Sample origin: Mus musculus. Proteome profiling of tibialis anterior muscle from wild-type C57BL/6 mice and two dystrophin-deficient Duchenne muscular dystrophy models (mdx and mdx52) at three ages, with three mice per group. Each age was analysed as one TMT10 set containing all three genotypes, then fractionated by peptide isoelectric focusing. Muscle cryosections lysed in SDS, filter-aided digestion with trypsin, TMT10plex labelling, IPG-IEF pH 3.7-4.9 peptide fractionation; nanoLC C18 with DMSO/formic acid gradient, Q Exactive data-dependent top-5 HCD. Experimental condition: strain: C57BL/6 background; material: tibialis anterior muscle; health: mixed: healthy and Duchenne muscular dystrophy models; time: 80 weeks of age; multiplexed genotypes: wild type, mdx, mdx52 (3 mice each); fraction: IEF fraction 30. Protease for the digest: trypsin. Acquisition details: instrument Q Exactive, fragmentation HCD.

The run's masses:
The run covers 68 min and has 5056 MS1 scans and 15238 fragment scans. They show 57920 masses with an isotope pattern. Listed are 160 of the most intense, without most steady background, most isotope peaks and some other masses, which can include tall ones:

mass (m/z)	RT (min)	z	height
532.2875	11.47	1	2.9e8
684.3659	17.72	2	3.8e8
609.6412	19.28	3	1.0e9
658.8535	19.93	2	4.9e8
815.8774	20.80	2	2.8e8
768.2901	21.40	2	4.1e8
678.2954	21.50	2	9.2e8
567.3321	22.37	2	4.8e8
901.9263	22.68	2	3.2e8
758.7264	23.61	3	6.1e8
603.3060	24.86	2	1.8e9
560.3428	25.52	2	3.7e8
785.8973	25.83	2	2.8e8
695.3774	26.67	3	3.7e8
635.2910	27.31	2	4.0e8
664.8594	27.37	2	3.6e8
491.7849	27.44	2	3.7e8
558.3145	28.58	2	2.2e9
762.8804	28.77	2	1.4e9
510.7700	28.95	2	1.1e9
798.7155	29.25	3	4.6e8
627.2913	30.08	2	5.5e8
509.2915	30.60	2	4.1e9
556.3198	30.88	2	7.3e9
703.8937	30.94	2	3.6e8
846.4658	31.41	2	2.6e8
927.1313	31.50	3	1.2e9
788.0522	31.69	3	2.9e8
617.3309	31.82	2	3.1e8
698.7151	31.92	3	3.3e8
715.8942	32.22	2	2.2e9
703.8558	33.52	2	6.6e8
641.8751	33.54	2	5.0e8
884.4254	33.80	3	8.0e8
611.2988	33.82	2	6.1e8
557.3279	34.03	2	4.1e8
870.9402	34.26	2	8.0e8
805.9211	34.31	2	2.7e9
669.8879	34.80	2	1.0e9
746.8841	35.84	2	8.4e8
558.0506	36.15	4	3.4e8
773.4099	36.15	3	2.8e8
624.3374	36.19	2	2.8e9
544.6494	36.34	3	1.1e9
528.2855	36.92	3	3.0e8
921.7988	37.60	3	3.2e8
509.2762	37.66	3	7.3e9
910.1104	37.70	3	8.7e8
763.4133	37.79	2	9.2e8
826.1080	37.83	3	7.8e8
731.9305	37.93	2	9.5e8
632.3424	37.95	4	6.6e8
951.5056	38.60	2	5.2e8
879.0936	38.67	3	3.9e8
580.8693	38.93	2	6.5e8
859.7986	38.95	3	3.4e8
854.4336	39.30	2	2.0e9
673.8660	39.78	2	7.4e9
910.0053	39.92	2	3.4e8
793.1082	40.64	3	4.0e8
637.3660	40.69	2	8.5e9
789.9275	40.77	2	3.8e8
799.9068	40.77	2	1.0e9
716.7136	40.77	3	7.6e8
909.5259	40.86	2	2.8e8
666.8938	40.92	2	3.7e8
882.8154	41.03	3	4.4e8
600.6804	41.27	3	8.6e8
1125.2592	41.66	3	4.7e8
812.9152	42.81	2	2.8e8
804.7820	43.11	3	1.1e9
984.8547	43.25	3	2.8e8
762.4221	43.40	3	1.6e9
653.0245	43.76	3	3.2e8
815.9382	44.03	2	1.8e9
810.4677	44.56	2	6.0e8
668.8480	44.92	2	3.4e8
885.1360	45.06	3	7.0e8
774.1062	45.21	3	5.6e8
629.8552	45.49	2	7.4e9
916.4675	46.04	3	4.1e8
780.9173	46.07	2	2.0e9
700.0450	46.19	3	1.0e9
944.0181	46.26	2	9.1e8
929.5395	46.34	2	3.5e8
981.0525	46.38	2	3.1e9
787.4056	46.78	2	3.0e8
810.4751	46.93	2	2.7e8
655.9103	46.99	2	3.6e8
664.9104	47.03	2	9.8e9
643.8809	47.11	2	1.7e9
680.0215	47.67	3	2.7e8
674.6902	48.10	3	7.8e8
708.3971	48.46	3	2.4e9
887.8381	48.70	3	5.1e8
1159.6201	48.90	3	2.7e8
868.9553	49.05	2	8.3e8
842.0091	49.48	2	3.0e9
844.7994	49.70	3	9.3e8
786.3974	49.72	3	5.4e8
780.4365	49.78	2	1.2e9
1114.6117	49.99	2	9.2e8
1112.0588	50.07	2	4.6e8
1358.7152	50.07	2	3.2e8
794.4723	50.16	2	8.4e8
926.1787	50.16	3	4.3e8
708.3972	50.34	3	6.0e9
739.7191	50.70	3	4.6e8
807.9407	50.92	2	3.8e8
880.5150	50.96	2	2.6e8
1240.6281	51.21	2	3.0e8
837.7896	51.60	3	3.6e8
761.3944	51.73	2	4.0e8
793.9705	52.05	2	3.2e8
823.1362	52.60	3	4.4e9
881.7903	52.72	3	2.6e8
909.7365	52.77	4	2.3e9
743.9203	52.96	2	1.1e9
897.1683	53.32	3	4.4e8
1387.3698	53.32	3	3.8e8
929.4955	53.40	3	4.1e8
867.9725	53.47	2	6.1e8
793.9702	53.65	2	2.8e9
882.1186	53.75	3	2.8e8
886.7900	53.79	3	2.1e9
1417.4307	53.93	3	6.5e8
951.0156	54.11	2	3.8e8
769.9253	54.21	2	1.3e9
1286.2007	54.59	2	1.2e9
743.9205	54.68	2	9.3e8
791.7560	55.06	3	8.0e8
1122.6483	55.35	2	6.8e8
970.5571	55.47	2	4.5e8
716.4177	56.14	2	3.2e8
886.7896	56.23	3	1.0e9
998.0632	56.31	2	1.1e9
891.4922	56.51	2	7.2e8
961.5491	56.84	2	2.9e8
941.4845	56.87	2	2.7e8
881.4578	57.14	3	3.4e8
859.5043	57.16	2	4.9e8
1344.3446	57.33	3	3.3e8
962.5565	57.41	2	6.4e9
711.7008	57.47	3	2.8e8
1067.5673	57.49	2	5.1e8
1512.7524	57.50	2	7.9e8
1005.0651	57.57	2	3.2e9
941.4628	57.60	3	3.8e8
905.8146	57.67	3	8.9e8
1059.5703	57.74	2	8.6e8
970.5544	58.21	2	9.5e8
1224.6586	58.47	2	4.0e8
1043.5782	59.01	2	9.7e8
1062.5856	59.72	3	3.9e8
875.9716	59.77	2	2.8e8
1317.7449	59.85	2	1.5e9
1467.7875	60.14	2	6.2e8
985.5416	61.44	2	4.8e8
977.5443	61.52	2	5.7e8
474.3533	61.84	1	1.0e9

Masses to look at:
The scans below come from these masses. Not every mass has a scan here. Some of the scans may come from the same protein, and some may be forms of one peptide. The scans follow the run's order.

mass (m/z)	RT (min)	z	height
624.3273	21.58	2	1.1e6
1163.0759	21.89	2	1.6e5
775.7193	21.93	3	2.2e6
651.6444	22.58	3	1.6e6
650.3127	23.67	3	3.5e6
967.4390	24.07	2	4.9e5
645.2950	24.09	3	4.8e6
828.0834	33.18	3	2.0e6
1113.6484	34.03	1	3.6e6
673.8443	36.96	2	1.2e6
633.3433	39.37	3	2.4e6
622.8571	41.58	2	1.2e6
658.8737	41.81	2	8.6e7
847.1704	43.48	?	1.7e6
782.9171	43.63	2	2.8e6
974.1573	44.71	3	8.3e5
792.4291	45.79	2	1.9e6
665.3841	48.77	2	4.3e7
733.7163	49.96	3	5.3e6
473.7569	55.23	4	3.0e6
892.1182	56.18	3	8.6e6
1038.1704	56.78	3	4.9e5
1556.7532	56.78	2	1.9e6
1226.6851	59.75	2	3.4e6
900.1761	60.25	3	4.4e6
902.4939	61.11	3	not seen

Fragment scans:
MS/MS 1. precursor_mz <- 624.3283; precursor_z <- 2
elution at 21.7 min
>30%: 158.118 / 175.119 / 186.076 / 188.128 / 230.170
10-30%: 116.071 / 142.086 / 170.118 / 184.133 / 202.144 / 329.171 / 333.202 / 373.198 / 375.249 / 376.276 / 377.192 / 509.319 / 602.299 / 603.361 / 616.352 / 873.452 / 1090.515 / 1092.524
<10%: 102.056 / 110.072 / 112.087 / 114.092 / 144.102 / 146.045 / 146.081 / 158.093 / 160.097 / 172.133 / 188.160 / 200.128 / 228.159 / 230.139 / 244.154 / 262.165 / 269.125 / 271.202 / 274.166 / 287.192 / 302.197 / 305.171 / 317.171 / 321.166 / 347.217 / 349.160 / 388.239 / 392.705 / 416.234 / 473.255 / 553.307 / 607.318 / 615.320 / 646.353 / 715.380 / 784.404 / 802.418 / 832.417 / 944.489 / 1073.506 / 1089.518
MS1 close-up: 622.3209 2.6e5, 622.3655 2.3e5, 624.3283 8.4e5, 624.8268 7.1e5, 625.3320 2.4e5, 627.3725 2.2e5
Peptide call: [TMT6plex]-GEGQ[Deamidated]LSAAER
P(correct): 0.99
Could also be: -
Peaks accounted for: y1 at 175.119 | cleaved tag at 230.170 | b4 at 602.299 | b7 at 873.452 | imm. E at 102.056 | y1-NH3 at 158.093 | b2 at 416.234 | b5 at 715.380 | y6 at 646.353 | b6 at 802.418 | a2 at 388.239 | b6-H2O at 784.404 | y8 at 832.417 | b3 at 473.255 | b8 at 944.489 | precursor-H2O++ at 615.320 | b1 at 287.192 | imm. R-NH3 at 112.087

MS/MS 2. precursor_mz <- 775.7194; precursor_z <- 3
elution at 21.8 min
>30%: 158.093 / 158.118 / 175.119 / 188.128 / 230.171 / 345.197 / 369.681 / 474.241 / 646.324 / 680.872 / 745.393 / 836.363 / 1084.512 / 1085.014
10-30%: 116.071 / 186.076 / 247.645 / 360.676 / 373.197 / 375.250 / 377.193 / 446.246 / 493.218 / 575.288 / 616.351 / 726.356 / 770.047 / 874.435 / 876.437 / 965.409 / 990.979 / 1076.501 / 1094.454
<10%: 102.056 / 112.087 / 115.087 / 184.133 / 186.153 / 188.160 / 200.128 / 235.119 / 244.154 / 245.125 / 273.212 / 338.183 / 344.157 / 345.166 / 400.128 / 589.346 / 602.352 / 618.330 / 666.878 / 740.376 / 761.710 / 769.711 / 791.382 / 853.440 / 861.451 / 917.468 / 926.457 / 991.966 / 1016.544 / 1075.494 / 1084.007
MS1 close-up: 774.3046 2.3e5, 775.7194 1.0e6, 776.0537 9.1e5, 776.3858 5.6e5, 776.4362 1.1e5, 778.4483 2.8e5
Peptide call: [TMT6plex]-DETAVEK[TMT6plex]EESQQC[Carbamidomethyl]ASR
P(correct): 0.99
Could also be: -
Peaks accounted for: cleaved tag at 230.171 | y1 at 175.119 | b4 at 646.324 | b5 at 745.393 | b1 at 345.197 | b8++ at 680.872 | b2 at 474.241 | y7 at 836.363 | y1-NH3 at 158.093 | b3 at 575.288 | b7++ at 616.351 | precursor-NH3+++ at 770.047 | y10++ at 726.356 | y9 at 1094.454 | b6 at 874.435 | y8 at 965.409 | a2 at 446.246 | y4 at 493.218 | y15++ at 990.979 | y2-NH3 at 245.125 | imm. R-NH3 at 112.087 | a4 at 618.330 | imm. E at 102.056 | y14++ at 926.457 | precursor-H2O+++ at 769.711 | internal SQQ at 344.157

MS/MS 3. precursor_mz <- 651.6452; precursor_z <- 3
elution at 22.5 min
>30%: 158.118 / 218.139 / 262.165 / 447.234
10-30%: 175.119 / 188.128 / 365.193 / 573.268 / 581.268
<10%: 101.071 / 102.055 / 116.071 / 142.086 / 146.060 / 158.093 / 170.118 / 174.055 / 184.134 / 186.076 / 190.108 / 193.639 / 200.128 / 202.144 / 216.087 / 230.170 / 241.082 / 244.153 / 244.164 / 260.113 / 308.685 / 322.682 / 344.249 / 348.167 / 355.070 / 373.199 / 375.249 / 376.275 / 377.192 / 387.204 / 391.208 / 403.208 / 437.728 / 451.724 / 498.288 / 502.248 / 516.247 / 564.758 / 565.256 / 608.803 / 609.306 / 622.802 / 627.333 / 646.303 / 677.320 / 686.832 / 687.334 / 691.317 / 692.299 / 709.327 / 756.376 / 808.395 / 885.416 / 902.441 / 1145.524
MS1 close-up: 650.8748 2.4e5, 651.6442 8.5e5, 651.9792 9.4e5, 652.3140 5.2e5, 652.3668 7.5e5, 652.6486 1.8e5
Peptide call: [TMT6plex]-REEEEENVQSEW[Trp->Kynurenin]R
P(correct): 0.90
Could also be: -
Peaks accounted for: b7++ at 573.268 | y2 at 365.193 | y1 at 175.119 | y4 at 581.268 | y2-NH3 at 348.167 | cleaved tag at 230.170 | imm. E at 102.055 | b4++ at 387.204 | b5++ at 451.724 | b3++ at 322.682 | b6++ at 516.247 | y5 at 709.327 | y1-NH3 at 158.093 | y5-NH3 at 692.299 | b7-NH3++ isotope at 565.256 | b8++ at 622.802 | b3-NH3 at 627.333 | b7-NH3++ at 564.758 | b7 at 1145.524 | y6 at 808.395 | b9++ isotope at 687.334 | b4-NH3 at 756.376 | y5-H2O at 691.317 | b1++ at 193.639 | b5-NH3 at 885.416 | b2-NH3 at 498.288 | imm. Q at 101.071 | b5 at 902.441 | b9++ at 686.832

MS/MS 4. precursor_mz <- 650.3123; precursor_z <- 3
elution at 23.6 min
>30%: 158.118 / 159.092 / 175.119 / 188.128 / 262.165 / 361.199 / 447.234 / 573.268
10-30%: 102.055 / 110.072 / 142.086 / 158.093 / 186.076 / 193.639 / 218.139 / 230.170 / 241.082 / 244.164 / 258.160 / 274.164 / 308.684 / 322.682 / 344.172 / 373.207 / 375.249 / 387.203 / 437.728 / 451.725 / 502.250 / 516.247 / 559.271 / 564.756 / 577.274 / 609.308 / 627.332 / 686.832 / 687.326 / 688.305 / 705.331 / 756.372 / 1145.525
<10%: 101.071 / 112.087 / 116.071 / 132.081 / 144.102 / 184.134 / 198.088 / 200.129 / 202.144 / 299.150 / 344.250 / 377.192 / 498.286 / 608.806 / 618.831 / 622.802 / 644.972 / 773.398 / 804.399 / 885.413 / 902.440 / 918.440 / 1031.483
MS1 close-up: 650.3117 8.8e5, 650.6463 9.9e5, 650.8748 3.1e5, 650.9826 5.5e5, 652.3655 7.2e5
Against scan 3, the neutral mass is about 4.00 Da lighter. Shared peaks include scan 3's b5, b5++, b6++, b7, b7++, b8++, b9++ and y1. Shifted by that mass: that scan's y2 to 361.199, y4 to 577.274, y5 to 705.331, y6 to 804.399.
Peptide call: [TMT6plex]-REEEEENVQSEWR
P(correct): 0.99
Could also be: -
Peaks accounted for: y2 at 361.199 | b7++ at 573.268 | y1 at 175.119 | imm. W at 159.092 | b5++ at 451.725 | imm. E at 102.055 | y4 at 577.274 | y5 at 705.331 | b6++ at 516.247 | b3++ at 322.682 | b4++ at 387.203 | y2-NH3 at 344.172 | y5-H2O at 687.326 | y1-NH3 at 158.093 | cleaved tag at 230.170 | b7-NH3++ at 564.756 | y5-NH3 at 688.305 | b4-NH3 at 756.372 | b7 at 1145.525 | b3-NH3 at 627.332 | b9++ at 686.832 | b1++ at 193.639 | b2++ at 258.160 | y7 at 918.440 | b2-NH3 at 498.286 | imm. Q at 101.071 | b8++ at 622.802 | y6 at 804.399 | b5-NH3 at 885.413 | imm. R-NH3 at 112.087 | b6 at 1031.483 | b4 at 773.398 | b5 at 902.440

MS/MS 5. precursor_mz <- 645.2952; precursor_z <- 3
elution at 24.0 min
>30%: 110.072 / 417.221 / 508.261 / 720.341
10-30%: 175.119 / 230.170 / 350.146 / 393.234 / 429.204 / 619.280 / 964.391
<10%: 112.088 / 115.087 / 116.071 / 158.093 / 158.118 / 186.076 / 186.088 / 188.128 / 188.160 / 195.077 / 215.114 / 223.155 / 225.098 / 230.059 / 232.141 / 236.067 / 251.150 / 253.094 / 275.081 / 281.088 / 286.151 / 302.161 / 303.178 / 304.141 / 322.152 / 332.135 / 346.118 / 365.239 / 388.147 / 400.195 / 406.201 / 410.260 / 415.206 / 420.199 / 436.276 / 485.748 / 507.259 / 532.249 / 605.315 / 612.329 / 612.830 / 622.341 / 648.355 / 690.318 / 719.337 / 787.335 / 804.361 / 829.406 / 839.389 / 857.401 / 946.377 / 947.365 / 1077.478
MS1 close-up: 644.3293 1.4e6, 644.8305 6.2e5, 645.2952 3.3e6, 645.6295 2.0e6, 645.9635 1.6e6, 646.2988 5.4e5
Peptide call: [TMT6plex]-YDPDHIC[Carbamidomethyl]NASDNAGR
P(correct): 0.99
Could also be: -
Peaks accounted for: imm. H at 110.072 | b2 at 508.261 | b4 at 720.341 | y4 at 417.221 | internal PDH at 350.146 | y9 at 964.391 | cleaved tag at 230.170 | b5++ at 429.204 | b1 at 393.234 | y6 at 619.280 | y1 at 175.119 | y8 at 804.361 | y1-NH3 at 158.093 | b5 at 857.401 | y7 at 690.318 | internal HI-CO at 223.155 | y9-NH3 at 947.365 | y4-NH3 at 400.195 | y10 at 1077.478 | internal C[Carbamidomethyl]N at 275.081 | b5-H2O++ at 420.199 | a1 at 365.239 | imm. R-NH3 at 112.088 | y5 at 532.249 | internal C[Carbamidomethyl]NA at 346.118 | internal DH at 253.094 | y2 at 232.141 | y3 at 303.178 | y8-NH3 at 787.335 | internal HI at 251.150 | y2-NH3 at 215.114 | internal DH-CO at 225.098 | b6++ at 485.748 | a5 at 829.406 | b5-H2O at 839.389 | b3 at 605.315 | y9-H2O at 946.377 | internal NA at 186.088 | internal NASD at 388.147 | y3-NH3 at 286.151

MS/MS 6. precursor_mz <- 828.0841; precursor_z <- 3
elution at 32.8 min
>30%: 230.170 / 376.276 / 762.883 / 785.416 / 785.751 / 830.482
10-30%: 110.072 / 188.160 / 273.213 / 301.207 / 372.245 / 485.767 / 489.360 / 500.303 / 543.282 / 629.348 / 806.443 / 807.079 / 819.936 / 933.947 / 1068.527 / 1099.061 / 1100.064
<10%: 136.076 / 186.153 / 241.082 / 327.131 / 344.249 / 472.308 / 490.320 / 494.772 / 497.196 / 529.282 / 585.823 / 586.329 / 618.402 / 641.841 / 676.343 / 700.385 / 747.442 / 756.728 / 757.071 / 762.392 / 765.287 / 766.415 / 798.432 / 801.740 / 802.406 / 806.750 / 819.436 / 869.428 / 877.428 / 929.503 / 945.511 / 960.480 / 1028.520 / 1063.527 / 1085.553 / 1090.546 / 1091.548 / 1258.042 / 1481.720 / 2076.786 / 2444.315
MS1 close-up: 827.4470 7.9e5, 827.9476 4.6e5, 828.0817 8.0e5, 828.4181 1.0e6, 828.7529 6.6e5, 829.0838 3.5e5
Peptide call: [TMT6plex]-AAQEANRDLM[Oxidation]QDM[Oxidation]EELK[TMT6plex]
P(correct): 0.99
Could also be: -
Peaks accounted for: cleaved tag at 230.170 | y1 at 376.276 | y5-CH4SO at 830.482 | y2 at 489.360 | b4 at 629.348 | a1 at 273.213 | b8++ at 543.282 | b1 at 301.207 | b2 at 372.245 | b3 at 500.303 | b8-NH3 at 1068.527 | b7++ at 485.767 | b5 at 700.385 | a2 at 344.249 | y3 at 618.402 | precursor-CH4SO+++ at 806.750 | y6-CH4SO at 945.511 | y4 at 747.442 | b8 at 1085.553 | a3 at 472.308

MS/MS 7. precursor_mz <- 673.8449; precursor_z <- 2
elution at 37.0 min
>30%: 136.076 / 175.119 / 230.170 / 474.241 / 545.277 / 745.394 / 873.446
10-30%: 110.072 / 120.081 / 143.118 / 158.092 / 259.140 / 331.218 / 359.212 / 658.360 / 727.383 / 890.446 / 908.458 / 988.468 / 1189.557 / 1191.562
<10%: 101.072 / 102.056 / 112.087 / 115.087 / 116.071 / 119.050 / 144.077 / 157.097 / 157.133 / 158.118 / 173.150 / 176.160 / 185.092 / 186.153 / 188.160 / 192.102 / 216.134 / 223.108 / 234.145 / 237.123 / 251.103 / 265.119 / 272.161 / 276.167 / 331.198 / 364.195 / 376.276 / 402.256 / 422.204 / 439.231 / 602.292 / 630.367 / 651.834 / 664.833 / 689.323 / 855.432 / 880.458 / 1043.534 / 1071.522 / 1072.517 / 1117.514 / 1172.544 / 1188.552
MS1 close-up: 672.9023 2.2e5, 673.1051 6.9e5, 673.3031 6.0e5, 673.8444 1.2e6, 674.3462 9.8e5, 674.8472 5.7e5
Peptide call: [TMT6plex]-EDAISYYTR
P(correct): 0.99
Could also be: -
Peaks accounted for: imm. Y at 136.076 | cleaved tag at 230.170 | y1 at 175.119 | b2 at 474.241 | y7 at 873.446 | b5 at 745.394 | b3 at 545.277 | b5-H2O at 727.383 | b4 at 658.360 | b1 at 359.212 | y1-NH3 at 158.092 | a1 at 331.218 | y2-NH3 at 259.140 | b6-H2O at 890.446 | b6 at 908.458 | y8 at 988.468 | a4 at 630.367 | imm. R-NH3 at 112.087 | a6 at 880.458 | y2 at 276.167 | internal YT at 265.119 | y3-NH3 at 422.204 | internal YT-CO at 237.123 | y4 at 602.292 | imm. E at 102.056 | y5 at 689.323 | b7 at 1071.522 | precursor-H2O++ at 664.833 | internal AIS at 272.161 | internal SY at 251.103 | y7-H2O at 855.432 | internal SY-CO at 223.108 | y3 at 439.231

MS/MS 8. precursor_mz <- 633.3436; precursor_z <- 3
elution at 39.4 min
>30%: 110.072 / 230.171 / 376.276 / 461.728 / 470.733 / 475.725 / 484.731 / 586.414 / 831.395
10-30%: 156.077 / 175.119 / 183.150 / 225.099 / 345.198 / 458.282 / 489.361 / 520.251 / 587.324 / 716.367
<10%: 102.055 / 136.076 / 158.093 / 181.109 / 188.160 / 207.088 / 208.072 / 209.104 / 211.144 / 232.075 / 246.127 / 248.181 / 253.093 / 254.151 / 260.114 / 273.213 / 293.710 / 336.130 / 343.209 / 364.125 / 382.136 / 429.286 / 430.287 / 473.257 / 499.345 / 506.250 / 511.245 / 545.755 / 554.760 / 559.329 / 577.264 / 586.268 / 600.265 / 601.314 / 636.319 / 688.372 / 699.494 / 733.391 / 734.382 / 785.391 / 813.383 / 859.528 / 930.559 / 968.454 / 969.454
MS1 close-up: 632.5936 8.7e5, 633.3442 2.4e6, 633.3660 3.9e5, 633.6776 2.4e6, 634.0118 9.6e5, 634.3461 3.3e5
Peptide call: [TMT6plex]-DLEEDHAC[Carbamidomethyl]IPIK[TMT6plex]
P(correct): 0.99
Could also be: -
Peaks accounted for: y3 at 586.414 | b6++ at 484.731 | imm. H at 110.072 | y1 at 376.276 | b5 at 831.395 | cleaved tag at 230.171 | b6-H2O++ at 475.725 | b3 at 587.324 | b1 at 345.198 | b4 at 716.367 | y2 at 489.361 | b7++ at 520.251 | b2 at 458.282 | internal DH-CO at 225.099 | internal IP-CO at 183.150 | b7-H2O++ at 511.245 | a2 at 430.287 | y4 at 699.494 | internal HA at 209.104 | internal AC[Carbamidomethyl] at 232.075 | internal DH at 253.093 | a4 at 688.372 | b8++ at 600.265 | y5 at 859.528 | y3++ at 293.710 | a3 at 559.329 | internal EDH-H2O at 364.125 | y6 at 930.559 | b5-H2O at 813.383 | imm. E at 102.055 | internal IP at 211.144 | b6 at 968.454 | internal HA-CO at 181.109 | internal EDH at 382.136

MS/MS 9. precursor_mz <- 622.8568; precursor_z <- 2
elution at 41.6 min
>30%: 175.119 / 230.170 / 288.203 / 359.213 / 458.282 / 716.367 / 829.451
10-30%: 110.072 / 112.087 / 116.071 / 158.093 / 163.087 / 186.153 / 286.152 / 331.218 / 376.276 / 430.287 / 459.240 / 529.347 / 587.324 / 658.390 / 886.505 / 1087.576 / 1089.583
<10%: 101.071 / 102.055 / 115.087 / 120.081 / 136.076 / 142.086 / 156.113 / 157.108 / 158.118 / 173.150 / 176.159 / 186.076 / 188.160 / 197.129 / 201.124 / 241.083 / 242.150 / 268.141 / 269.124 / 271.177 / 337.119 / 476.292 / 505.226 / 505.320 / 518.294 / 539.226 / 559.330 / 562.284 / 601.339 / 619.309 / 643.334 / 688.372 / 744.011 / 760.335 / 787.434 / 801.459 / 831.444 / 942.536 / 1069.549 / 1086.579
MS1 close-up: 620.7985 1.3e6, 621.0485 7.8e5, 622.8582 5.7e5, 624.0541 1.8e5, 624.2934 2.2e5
Peptide call: [TMT6plex]-EVEELLQR
P(correct): 0.90
Could also be: -
Peaks accounted for: y1 at 175.119 | cleaved tag at 230.170 | b1 at 359.213 | b4 at 716.367 | b2 at 458.282 | b5 at 829.451 | a1 at 331.218 | y1-NH3 at 158.093 | b3 at 587.324 | y4 at 529.347 | y7 at 886.505 | imm. R-NH3 at 112.087 | y2-NH3 at 286.152 | a2 at 430.287 | y5 at 658.390 | a4 at 688.372 | imm. E at 102.055 | y1-H2O at 157.108 | b6 at 942.536 | a5 at 801.459 | a3 at 559.330 | imm. Q at 101.071 | y6 at 787.434 | internal LQ at 242.150

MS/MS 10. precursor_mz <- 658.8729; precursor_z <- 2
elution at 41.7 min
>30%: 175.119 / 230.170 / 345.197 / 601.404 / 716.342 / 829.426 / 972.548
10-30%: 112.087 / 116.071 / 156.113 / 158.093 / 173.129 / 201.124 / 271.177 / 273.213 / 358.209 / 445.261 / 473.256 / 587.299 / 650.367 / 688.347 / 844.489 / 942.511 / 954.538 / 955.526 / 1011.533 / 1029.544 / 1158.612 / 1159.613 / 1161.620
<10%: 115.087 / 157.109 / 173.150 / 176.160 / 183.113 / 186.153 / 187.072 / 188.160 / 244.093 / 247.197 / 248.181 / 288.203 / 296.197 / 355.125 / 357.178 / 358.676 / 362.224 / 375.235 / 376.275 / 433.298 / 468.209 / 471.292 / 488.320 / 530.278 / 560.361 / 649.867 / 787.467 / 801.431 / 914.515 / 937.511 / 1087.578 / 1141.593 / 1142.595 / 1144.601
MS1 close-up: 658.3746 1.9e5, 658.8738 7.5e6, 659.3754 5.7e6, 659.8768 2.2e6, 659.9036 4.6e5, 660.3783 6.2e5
Peptide call: [TMT6plex]-DQGGELLSLR
P(correct): 0.99
Could also be: -
Peaks accounted for: b5 at 716.342 | y1 at 175.119 | b1 at 345.197 | b6 at 829.426 | cleaved tag at 230.170 | y9 at 972.548 | y5 at 601.404 | y1-NH3 at 158.093 | internal LS-CO at 173.129 | y9-NH3 at 955.526 | b7 at 942.511 | b8-H2O at 1011.533 | a5 at 688.347 | b4 at 587.299 | b2 at 473.256 | internal LS at 201.124 | y8 at 844.489 | y9-H2O at 954.538 | y2-NH3 at 271.177 | b8 at 1029.544 | y3-NH3 at 358.209 | precursor-H2O++ isotope at 650.367 | imm. R-NH3 at 112.087 | a2 at 445.261 | precursor-H2O++ at 649.867 | y2 at 288.203 | y3 at 375.235 | b3 at 530.278 | a6 at 801.431 | internal GE at 187.072 | y4 at 488.320 | y1-H2O at 157.109 | internal GGE at 244.093 | a7 at 914.515 | y4-NH3 at 471.292 | internal GGEL at 357.178 | y7 at 787.467 | internal LS-H2O at 183.113

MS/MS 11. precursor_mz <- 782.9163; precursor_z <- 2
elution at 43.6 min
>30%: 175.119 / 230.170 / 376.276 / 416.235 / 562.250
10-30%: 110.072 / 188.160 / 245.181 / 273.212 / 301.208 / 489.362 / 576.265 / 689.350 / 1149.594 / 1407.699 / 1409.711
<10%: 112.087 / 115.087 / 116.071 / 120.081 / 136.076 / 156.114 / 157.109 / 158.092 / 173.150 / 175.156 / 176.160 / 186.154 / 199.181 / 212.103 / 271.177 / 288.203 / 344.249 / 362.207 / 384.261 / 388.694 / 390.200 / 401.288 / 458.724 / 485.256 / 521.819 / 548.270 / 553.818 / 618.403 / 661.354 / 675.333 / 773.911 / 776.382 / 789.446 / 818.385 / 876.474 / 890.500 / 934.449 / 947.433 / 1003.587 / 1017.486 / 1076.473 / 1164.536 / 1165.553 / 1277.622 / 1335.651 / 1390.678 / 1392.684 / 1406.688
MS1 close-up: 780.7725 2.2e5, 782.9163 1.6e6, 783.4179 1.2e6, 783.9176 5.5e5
Peptide call: [TMT6plex]-ADC[Carbamidomethyl]LSTGTELLR
P(correct): 0.99
Could also be: -
Peaks accounted for: cleaved tag at 230.170 | y1 at 175.119 | b2 at 416.235 | b1 at 301.208 | b4 at 689.350 | b3 at 576.265 | y10 at 1149.594 | a1 at 273.212 | y3 at 401.288 | y1-NH3 at 158.092 | b5 at 776.382 | y2-NH3 at 271.177 | b9 at 1164.536 | a4 at 661.354 | a3 at 548.270 | b7 at 934.449 | imm. R-NH3 at 112.087 | y8 at 876.474 | y2 at 288.203 | precursor-H2O++ at 773.911 | y7 at 789.446 | y3-NH3 at 384.261 | b8-H2O at 1017.486 | y1-H2O at 157.109 | b10 at 1277.622

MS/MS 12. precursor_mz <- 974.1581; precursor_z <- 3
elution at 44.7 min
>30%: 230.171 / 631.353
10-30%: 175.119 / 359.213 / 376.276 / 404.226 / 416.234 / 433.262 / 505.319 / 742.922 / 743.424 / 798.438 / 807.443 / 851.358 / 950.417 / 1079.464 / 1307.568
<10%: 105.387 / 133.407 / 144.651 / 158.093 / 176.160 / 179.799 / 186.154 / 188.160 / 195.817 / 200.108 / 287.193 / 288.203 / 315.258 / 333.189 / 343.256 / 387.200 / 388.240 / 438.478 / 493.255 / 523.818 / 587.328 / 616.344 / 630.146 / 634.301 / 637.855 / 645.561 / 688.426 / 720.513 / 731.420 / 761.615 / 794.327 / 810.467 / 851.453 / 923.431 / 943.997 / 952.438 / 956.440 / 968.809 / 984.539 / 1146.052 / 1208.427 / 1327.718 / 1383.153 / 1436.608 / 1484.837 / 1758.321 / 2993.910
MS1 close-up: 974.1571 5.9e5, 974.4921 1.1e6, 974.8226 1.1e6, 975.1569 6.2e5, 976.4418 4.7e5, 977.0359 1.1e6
Peptide call: [TMT6plex]-GEW[Dioxidation]C[Carbamidomethyl]GVELDEPLGK[TMT6plex]NDGAVAGTR
P(correct): 0.90
Could also be: -
Peaks accounted for: cleaved tag at 230.171 | y7 at 631.353 | y1 at 175.119 | b9 at 1307.568 | y13++ isotope at 743.424 | y13++ at 742.922 | b5 at 851.358 | b2 at 416.234 | y14++ at 807.443 | y4 at 404.226 | y14-H2O++ at 798.438 | b7 at 1079.464 | b6 at 950.417 | a2 at 388.240 | y4-NH3 at 387.200 | y3 at 333.189 | y11++ at 637.855 | b1 at 287.193 | b10 at 1436.608 | b3 at 634.301 | y13 at 1484.837 | b4 at 794.327 | y1-NH3 at 158.093

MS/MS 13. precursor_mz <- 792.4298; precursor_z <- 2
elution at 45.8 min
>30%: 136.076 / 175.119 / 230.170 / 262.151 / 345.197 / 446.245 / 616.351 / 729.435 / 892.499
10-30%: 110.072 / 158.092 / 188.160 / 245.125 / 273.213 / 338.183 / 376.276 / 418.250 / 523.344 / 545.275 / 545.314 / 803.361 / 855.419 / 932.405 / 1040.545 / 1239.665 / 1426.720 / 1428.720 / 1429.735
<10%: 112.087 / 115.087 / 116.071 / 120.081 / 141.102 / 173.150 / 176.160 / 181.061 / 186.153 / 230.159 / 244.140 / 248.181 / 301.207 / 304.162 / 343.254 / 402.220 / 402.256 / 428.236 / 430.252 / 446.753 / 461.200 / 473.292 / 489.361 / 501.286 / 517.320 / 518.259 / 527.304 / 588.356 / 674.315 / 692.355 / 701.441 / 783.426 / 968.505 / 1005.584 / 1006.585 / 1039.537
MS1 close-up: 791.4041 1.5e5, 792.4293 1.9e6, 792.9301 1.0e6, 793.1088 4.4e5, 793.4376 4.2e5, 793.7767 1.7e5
Peptide call: [TMT6plex]-DTVAIYLTSESR
P(correct): 0.99
Could also be: -
Peaks accounted for: cleaved tag at 230.170 | b4 at 616.351 | y2 at 262.151 | y1 at 175.119 | b1 at 345.197 | b5 at 729.435 | imm. Y at 136.076 | b6 at 892.499 | b2 at 446.245 | b3 at 545.314 | a2 at 418.250 | y2-NH3 at 245.125 | y1-NH3 at 158.092 | y7 at 855.419 | y11 at 1239.665 | y9 isotope at 1040.545 | imm. R-NH3 at 112.087 | a3 at 517.320 | y9 at 1039.537 | b2-H2O at 428.236 | y8 at 968.505 | y6 at 692.355 | a5 at 701.441 | y4-NH3 at 461.200 | b7 isotope at 1006.585 | a4 at 588.356 | b3-H2O at 527.304 | y2-H2O at 244.140 | precursor-H2O++ at 783.426 | b7 at 1005.584

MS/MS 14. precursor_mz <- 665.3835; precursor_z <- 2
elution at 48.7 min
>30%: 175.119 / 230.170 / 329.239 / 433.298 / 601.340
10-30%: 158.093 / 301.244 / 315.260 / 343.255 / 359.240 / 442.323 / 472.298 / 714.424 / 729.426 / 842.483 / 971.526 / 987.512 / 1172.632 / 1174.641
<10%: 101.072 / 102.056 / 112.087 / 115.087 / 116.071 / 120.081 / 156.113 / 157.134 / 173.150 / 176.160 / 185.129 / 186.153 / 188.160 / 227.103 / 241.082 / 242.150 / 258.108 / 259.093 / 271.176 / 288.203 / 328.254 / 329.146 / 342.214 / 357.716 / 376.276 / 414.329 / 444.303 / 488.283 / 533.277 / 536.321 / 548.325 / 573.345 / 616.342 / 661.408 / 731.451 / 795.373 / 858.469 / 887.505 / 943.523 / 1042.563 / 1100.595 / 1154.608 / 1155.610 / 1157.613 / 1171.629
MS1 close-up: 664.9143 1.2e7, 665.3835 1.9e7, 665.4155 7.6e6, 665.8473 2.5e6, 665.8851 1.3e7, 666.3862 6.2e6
Peptide call: [TMT6plex]-IEELQEALR
P(correct): 0.99
Could also be: -
Peaks accounted for: cleaved tag at 230.170 | y1 at 175.119 | b3 at 601.340 | y3 at 359.240 | b4 at 714.424 | b6 at 971.526 | b1 at 343.255 | a1 at 315.260 | y1-NH3 at 158.093 | b2 at 472.298 | b5 at 842.483 | y8 at 987.512 | y6 at 729.426 | b7 at 1042.563 | y7 at 858.469 | y2-NH3 at 271.176 | a3 at 573.345 | internal QE at 258.108 | internal EE-H2O at 241.082 | internal AL-CO at 157.134 | imm. R-NH3 at 112.087 | internal LQ at 242.150 | imm. E at 102.056 | internal EE at 259.093 | imm. Q at 101.072 | a2 at 444.303 | y2 at 288.203 | y3-NH3 at 342.214 | internal QEA at 329.146 | internal AL at 185.129 | y5 at 616.342 | y4 at 488.283

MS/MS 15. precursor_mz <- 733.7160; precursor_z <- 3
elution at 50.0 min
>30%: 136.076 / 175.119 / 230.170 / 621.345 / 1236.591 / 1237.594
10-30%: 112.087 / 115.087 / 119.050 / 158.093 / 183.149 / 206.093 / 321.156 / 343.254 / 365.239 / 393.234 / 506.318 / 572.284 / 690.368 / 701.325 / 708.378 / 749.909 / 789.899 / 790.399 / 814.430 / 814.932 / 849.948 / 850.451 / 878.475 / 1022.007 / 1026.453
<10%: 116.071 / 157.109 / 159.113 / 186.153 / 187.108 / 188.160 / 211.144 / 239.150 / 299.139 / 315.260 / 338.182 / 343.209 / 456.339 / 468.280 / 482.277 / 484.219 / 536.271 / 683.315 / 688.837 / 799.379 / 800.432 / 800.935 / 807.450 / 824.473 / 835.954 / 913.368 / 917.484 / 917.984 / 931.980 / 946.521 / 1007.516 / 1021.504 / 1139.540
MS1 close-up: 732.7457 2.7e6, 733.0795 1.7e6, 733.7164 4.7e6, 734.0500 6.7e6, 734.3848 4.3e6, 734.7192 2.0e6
Peptide call: [TMT6plex]-YLDSVRPLLDD[Dehydrated]EAYYR
P(correct): 0.45
Could also be: [TMT6plex]-YLDSVRPLLD[Dehydrated]DEAYYR, 0.45
These differ only in where the modification sits.
Peaks accounted for, assuming the first: imm. Y at 136.076 | b3 at 621.345 | cleaved tag at 230.170 | y1 at 175.119 | y10 isotope at 1237.594 | y10 at 1236.591 | b1 at 393.234 | b11++ at 749.909 | y4 at 572.284 | b4 at 708.378 | y5 at 701.325 | y13++ isotope at 790.399 | b12++ isotope at 814.932 | y13++ at 789.899 | b12++ at 814.430 | imm. R-NH3 at 112.087 | y1-NH3 at 158.093 | y2-NH3 at 321.156 | b13++ isotope at 850.451 | b2 at 506.318 | y8 at 1026.453 | internal PL-CO at 183.149 | a1 at 365.239 | b13++ at 849.948 | b4-H2O at 690.368 | internal SVR at 343.209 | internal SV-CO at 159.113 | b6++ at 482.277 | internal PL at 211.144 | y7 at 913.368 | y2 at 338.182 | b6-NH3 at 946.521 | b5 at 807.450 | y1-H2O at 157.109 | y3-NH3 at 484.219 | internal SV at 187.108 | internal PLLDD[Dehydrated] at 536.271 | y9 at 1139.540 | y5-H2O at 683.315

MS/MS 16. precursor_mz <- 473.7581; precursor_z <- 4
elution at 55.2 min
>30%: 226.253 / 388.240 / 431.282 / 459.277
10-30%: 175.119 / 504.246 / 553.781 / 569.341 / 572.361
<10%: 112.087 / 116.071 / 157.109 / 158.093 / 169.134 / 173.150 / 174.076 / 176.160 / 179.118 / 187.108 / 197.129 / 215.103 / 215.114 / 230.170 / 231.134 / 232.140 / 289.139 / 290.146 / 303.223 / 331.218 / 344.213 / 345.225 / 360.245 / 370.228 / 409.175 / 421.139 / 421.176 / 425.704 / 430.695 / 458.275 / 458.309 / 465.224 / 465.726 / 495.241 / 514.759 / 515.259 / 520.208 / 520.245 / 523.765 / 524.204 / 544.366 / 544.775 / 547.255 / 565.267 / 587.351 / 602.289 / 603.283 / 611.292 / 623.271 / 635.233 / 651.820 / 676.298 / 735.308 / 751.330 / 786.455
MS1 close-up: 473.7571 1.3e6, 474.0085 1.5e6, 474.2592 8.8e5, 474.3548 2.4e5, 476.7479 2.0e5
Peptide call: [TMT6plex]-TGAIVDVPVGEELLGR, carrying a potassium ion in place of a proton (+37.956 Da) at an undetermined site
P(correct): 0.90
Could also be: -
Peaks accounted for: b3 at 459.277 | b2 at 388.240 | a3 at 431.282 | b4 at 572.361 | y1 at 175.119 | y9++ at 504.246 | y10++ at 553.781 | y5-H2O at 569.341 | a4 at 544.366 | b1 at 331.218 | y3 at 345.225 | y2 at 232.140 | cleaved tag at 230.170 | y4 at 458.309 | y1-NH3 at 158.093 | internal VP-CO at 169.134 | y11++ at 611.292 | y9-H2O++ at 495.241 | internal VD-CO at 187.108 | imm. R-NH3 at 112.087 | y10-H2O++ at 544.775 | y2-NH3 at 215.114 | y5 at 587.351 | y1-H2O at 157.109 | b6 at 786.455 | a2 at 360.245 | a1 at 303.223 | y11-H2O++ at 602.289 | internal VP at 197.129 | b2-H2O at 370.228 | y12-H2O++ at 651.820 | internal VD at 215.103

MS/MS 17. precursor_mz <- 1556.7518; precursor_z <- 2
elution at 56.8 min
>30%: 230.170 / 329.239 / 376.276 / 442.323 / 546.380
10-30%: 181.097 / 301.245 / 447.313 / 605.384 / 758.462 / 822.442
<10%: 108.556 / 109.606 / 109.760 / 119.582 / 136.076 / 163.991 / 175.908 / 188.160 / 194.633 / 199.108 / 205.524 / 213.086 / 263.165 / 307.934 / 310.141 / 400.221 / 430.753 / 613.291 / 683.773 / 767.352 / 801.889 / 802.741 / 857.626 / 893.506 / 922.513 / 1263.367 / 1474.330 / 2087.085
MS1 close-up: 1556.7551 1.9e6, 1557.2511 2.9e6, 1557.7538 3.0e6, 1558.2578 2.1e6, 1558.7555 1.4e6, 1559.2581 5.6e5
Peptide call: [TMT6plex]-VLYC[Carbamidomethyl]GVC[Carbamidomethyl]SLPTEYC[Carbamidomethyl]EYMPDVAK[TMT6plex]
P(correct): 0.90
Could also be: -
Peaks accounted for: cleaved tag at 230.170 | b1 at 329.239 | b2 at 442.323 | y3 at 546.380 | y1 at 376.276 | a1 at 301.245 | y5 at 758.462 | y2 at 447.313 | internal PT-H2O at 181.097 | b5 at 822.442 | b3 at 605.384 | internal PT at 199.108 | imm. Y at 136.076 | internal PD at 213.086

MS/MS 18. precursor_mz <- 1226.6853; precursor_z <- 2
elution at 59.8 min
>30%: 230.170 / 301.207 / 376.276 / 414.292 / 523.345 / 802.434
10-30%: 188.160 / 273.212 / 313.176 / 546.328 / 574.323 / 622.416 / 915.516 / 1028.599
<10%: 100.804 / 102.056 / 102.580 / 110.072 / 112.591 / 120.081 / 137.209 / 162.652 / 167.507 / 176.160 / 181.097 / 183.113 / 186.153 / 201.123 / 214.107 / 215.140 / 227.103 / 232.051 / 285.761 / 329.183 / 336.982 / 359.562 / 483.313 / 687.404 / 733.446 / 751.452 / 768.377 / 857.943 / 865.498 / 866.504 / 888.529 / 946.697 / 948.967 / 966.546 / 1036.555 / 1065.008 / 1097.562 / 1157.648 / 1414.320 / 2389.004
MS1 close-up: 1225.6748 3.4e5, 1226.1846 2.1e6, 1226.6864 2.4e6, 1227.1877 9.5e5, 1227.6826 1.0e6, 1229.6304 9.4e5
Peptide call: [TMT6plex]-ALC[Carbamidomethyl]LDLLELNTTNEVFK[TMT6plex] selected as M+1
P(correct): 0.99
Could also be: -
Peaks accounted for: cleaved tag at 230.170 | b5 at 802.434 | b1 at 301.207 | y1 at 376.276 | y2 at 523.345 | b2 at 414.292 | a1 at 273.212 | b3 at 574.323 | b6 at 915.516 | y3 at 622.416 | a3 at 546.328 | b7 at 1028.599 | b8 at 1157.648 | b4 at 687.404 | y5 isotope at 866.504 | y5 at 865.498 | y6 at 966.546 | y4-H2O at 733.446 | imm. F at 120.081 | internal LNT at 329.183 | y4 at 751.452 | imm. E at 102.056

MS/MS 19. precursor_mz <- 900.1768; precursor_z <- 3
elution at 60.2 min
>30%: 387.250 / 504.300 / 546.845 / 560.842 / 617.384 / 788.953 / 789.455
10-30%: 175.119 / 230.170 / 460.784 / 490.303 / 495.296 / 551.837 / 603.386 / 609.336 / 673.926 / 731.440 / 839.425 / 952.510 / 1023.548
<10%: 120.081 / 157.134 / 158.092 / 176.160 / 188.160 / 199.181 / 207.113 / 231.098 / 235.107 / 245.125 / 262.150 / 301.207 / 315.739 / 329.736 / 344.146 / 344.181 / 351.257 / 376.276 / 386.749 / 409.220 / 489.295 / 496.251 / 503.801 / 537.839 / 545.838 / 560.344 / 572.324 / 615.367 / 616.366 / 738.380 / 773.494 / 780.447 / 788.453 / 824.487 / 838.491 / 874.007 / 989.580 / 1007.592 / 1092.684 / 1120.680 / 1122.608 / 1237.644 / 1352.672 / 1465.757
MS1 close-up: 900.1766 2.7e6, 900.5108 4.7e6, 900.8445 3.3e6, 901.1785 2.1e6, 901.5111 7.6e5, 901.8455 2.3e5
Peptide call: [TMT6plex]-AK[TMT6plex]DFSLILDDVAITELSFSR
P(correct): 0.99
Could also be: -
Peaks accounted for: b3++ at 387.250 | b6++ at 560.842 | b5++ at 504.300 | b10++ isotope at 789.455 | b7++ at 617.384 | b10++ at 788.953 | cleaved tag at 230.170 | y9 at 1023.548 | b4++ at 460.784 | y7 at 839.425 | b9++ at 731.440 | y5 at 609.336 | y8 at 952.510 | b5-H2O++ at 495.296 | b8++ at 673.926 | y1 at 175.119 | b6-H2O++ at 551.837 | y10 at 1122.608 | y11 at 1237.644 | y12 at 1352.672 | b3 at 773.494 | b6 at 1120.680 | y4 at 496.251 | y13 at 1465.757 | b5 at 1007.592 | imm. F at 120.081 | y6 at 738.380 | b11++ at 838.491 | b2++ at 329.736 | b12++ at 874.007 | y2-NH3 at 245.125 | b1 at 301.207 | a6 at 1092.684 | internal LDD at 344.146 | internal TE at 231.098 | y1-NH3 at 158.092 | y3 at 409.220 | y2 at 262.150 | internal ITE at 344.181 | internal FS at 235.107 | b10-NH3++ at 780.447 | b5-H2O at 989.580 | internal FS-CO at 207.113

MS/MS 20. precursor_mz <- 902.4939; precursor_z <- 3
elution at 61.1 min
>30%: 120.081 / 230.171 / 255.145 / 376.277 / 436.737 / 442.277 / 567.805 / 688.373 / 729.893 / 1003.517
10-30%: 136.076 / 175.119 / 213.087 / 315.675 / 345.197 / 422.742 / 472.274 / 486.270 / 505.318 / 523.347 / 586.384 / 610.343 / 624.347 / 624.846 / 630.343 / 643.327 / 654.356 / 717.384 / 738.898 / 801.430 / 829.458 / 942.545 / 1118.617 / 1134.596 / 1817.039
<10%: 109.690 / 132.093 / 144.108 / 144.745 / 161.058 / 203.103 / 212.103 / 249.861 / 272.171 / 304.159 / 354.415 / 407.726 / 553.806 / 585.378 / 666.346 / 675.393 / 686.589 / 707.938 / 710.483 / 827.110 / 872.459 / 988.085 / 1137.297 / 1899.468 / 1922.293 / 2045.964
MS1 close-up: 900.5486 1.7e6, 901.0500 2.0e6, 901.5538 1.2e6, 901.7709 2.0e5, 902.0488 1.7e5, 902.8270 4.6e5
Peptide call: [TMT6plex]-ERDLEVYLQTLLTTFPDVAPR
P(correct): 0.99
Could also be: -
Peaks accounted for: y4 at 442.277 | cleaved tag at 230.171 | b7++ at 567.805 | y13++ at 729.893 | b9++ at 688.373 | y2-NH3 at 255.145 | y9 at 1003.517 | b5++ at 436.737 | imm. F at 120.081 | b7 at 1134.596 | imm. Y at 136.076 | b8++ at 624.347 | y6 at 654.356 | y1 at 175.119 | y7 at 801.430 | b3 at 630.343 | b10++ at 738.898 | b6++ at 486.270 | b3++ at 315.675 | internal PD at 213.087 | b5 at 872.459 | y2 at 272.171 | internal TT at 203.103

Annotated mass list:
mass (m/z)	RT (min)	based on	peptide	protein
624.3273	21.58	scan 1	[TMT6plex]-GEGQ[Deamidated]LSAAER	Eef2
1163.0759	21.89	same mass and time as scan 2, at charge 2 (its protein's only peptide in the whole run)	[TMT6plex]-DETAVEK[TMT6plex]EESQQC[Carbamidomethyl]ASR	CEFIP (rests on one peptide)
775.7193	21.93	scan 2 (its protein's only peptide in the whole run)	[TMT6plex]-DETAVEK[TMT6plex]EESQQC[Carbamidomethyl]ASR	CEFIP (rests on one peptide)
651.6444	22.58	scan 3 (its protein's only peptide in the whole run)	[TMT6plex]-REEEEENVQSEW[Trp->Kynurenin]R	Svil (rests on one peptide)
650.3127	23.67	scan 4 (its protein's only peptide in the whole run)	[TMT6plex]-REEEEENVQSEWR	Svil (rests on one peptide)
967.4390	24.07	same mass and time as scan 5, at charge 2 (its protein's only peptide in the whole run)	[TMT6plex]-YDPDHIC[Carbamidomethyl]NASDNAGR	Selenoo (rests on one peptide)
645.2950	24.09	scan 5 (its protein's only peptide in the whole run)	[TMT6plex]-YDPDHIC[Carbamidomethyl]NASDNAGR	Selenoo (rests on one peptide)
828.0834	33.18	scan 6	[TMT6plex]-AAQEANRDLM[Oxidation]QDM[Oxidation]EELK[TMT6plex]	Clip1
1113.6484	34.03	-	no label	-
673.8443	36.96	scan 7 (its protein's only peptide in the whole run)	[TMT6plex]-EDAISYYTR	Tmem63a (rests on one peptide)
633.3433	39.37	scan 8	[TMT6plex]-DLEEDHAC[Carbamidomethyl]IPIK[TMT6plex]	Eef2
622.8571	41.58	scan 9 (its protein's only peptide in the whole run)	[TMT6plex]-EVEELLQR	Mtrr (rests on one peptide)
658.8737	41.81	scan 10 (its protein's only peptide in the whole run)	[TMT6plex]-DQGGELLSLR	Hars1 (or a close relative) (rests on one peptide)
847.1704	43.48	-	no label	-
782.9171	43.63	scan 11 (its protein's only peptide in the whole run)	[TMT6plex]-ADC[Carbamidomethyl]LSTGTELLR	Cul9 (rests on one peptide)
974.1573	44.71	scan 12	[TMT6plex]-GEW[Dioxidation]C[Carbamidomethyl]GVELDEPLGK[TMT6plex]NDGAVAGTR	Clip1 (or a close relative)
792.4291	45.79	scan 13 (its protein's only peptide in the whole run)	[TMT6plex]-DTVAIYLTSESR	Exoc2 (rests on one peptide)
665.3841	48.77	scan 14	[TMT6plex]-IEELQEALR	Hook3
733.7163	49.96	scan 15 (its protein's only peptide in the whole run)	[TMT6plex]-YLDSVRPLLDD[Dehydrated]EAYYR (site uncertain)	Cpt1b (rests on one peptide)
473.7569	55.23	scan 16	[TMT6plex]-TGAIVDVPVGEELLGR, carrying a potassium ion in place of a proton (+37.956 Da) at an undetermined site	Atp5f1a
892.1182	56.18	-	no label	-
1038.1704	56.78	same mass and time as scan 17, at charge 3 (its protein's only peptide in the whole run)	[TMT6plex]-VLYC[Carbamidomethyl]GVC[Carbamidomethyl]SLPTEYC[Carbamidomethyl]EYMPDVAK[TMT6plex]	Denr (rests on one peptide)
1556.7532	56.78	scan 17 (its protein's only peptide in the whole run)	[TMT6plex]-VLYC[Carbamidomethyl]GVC[Carbamidomethyl]SLPTEYC[Carbamidomethyl]EYMPDVAK[TMT6plex]	Denr (rests on one peptide)
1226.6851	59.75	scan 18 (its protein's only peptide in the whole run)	[TMT6plex]-ALC[Carbamidomethyl]LDLLELNTTNEVFK[TMT6plex] selected as M+1	Utrn (rests on one peptide)
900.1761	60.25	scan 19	[TMT6plex]-AK[TMT6plex]DFSLILDDVAITELSFSR	Phb2
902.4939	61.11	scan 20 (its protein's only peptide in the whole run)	[TMT6plex]-ERDLEVYLQTLLTTFPDVAPR	Nisch (rests on one peptide)

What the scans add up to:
- Scans 1 and 8: 2 peptides of Elongation factor 2 (Eef2, P58252). These scans cover residues 240-249 and 560-571 of its 858 residues.
- Scans 6 and 12: 2 peptides of CAP-Gly domain-containing linker protein 1 (Clip1, Q922J3). These scans cover residues 238-260 and 1013-1029 of its 1391 residues. 1 of the peptides could also come from a close relative.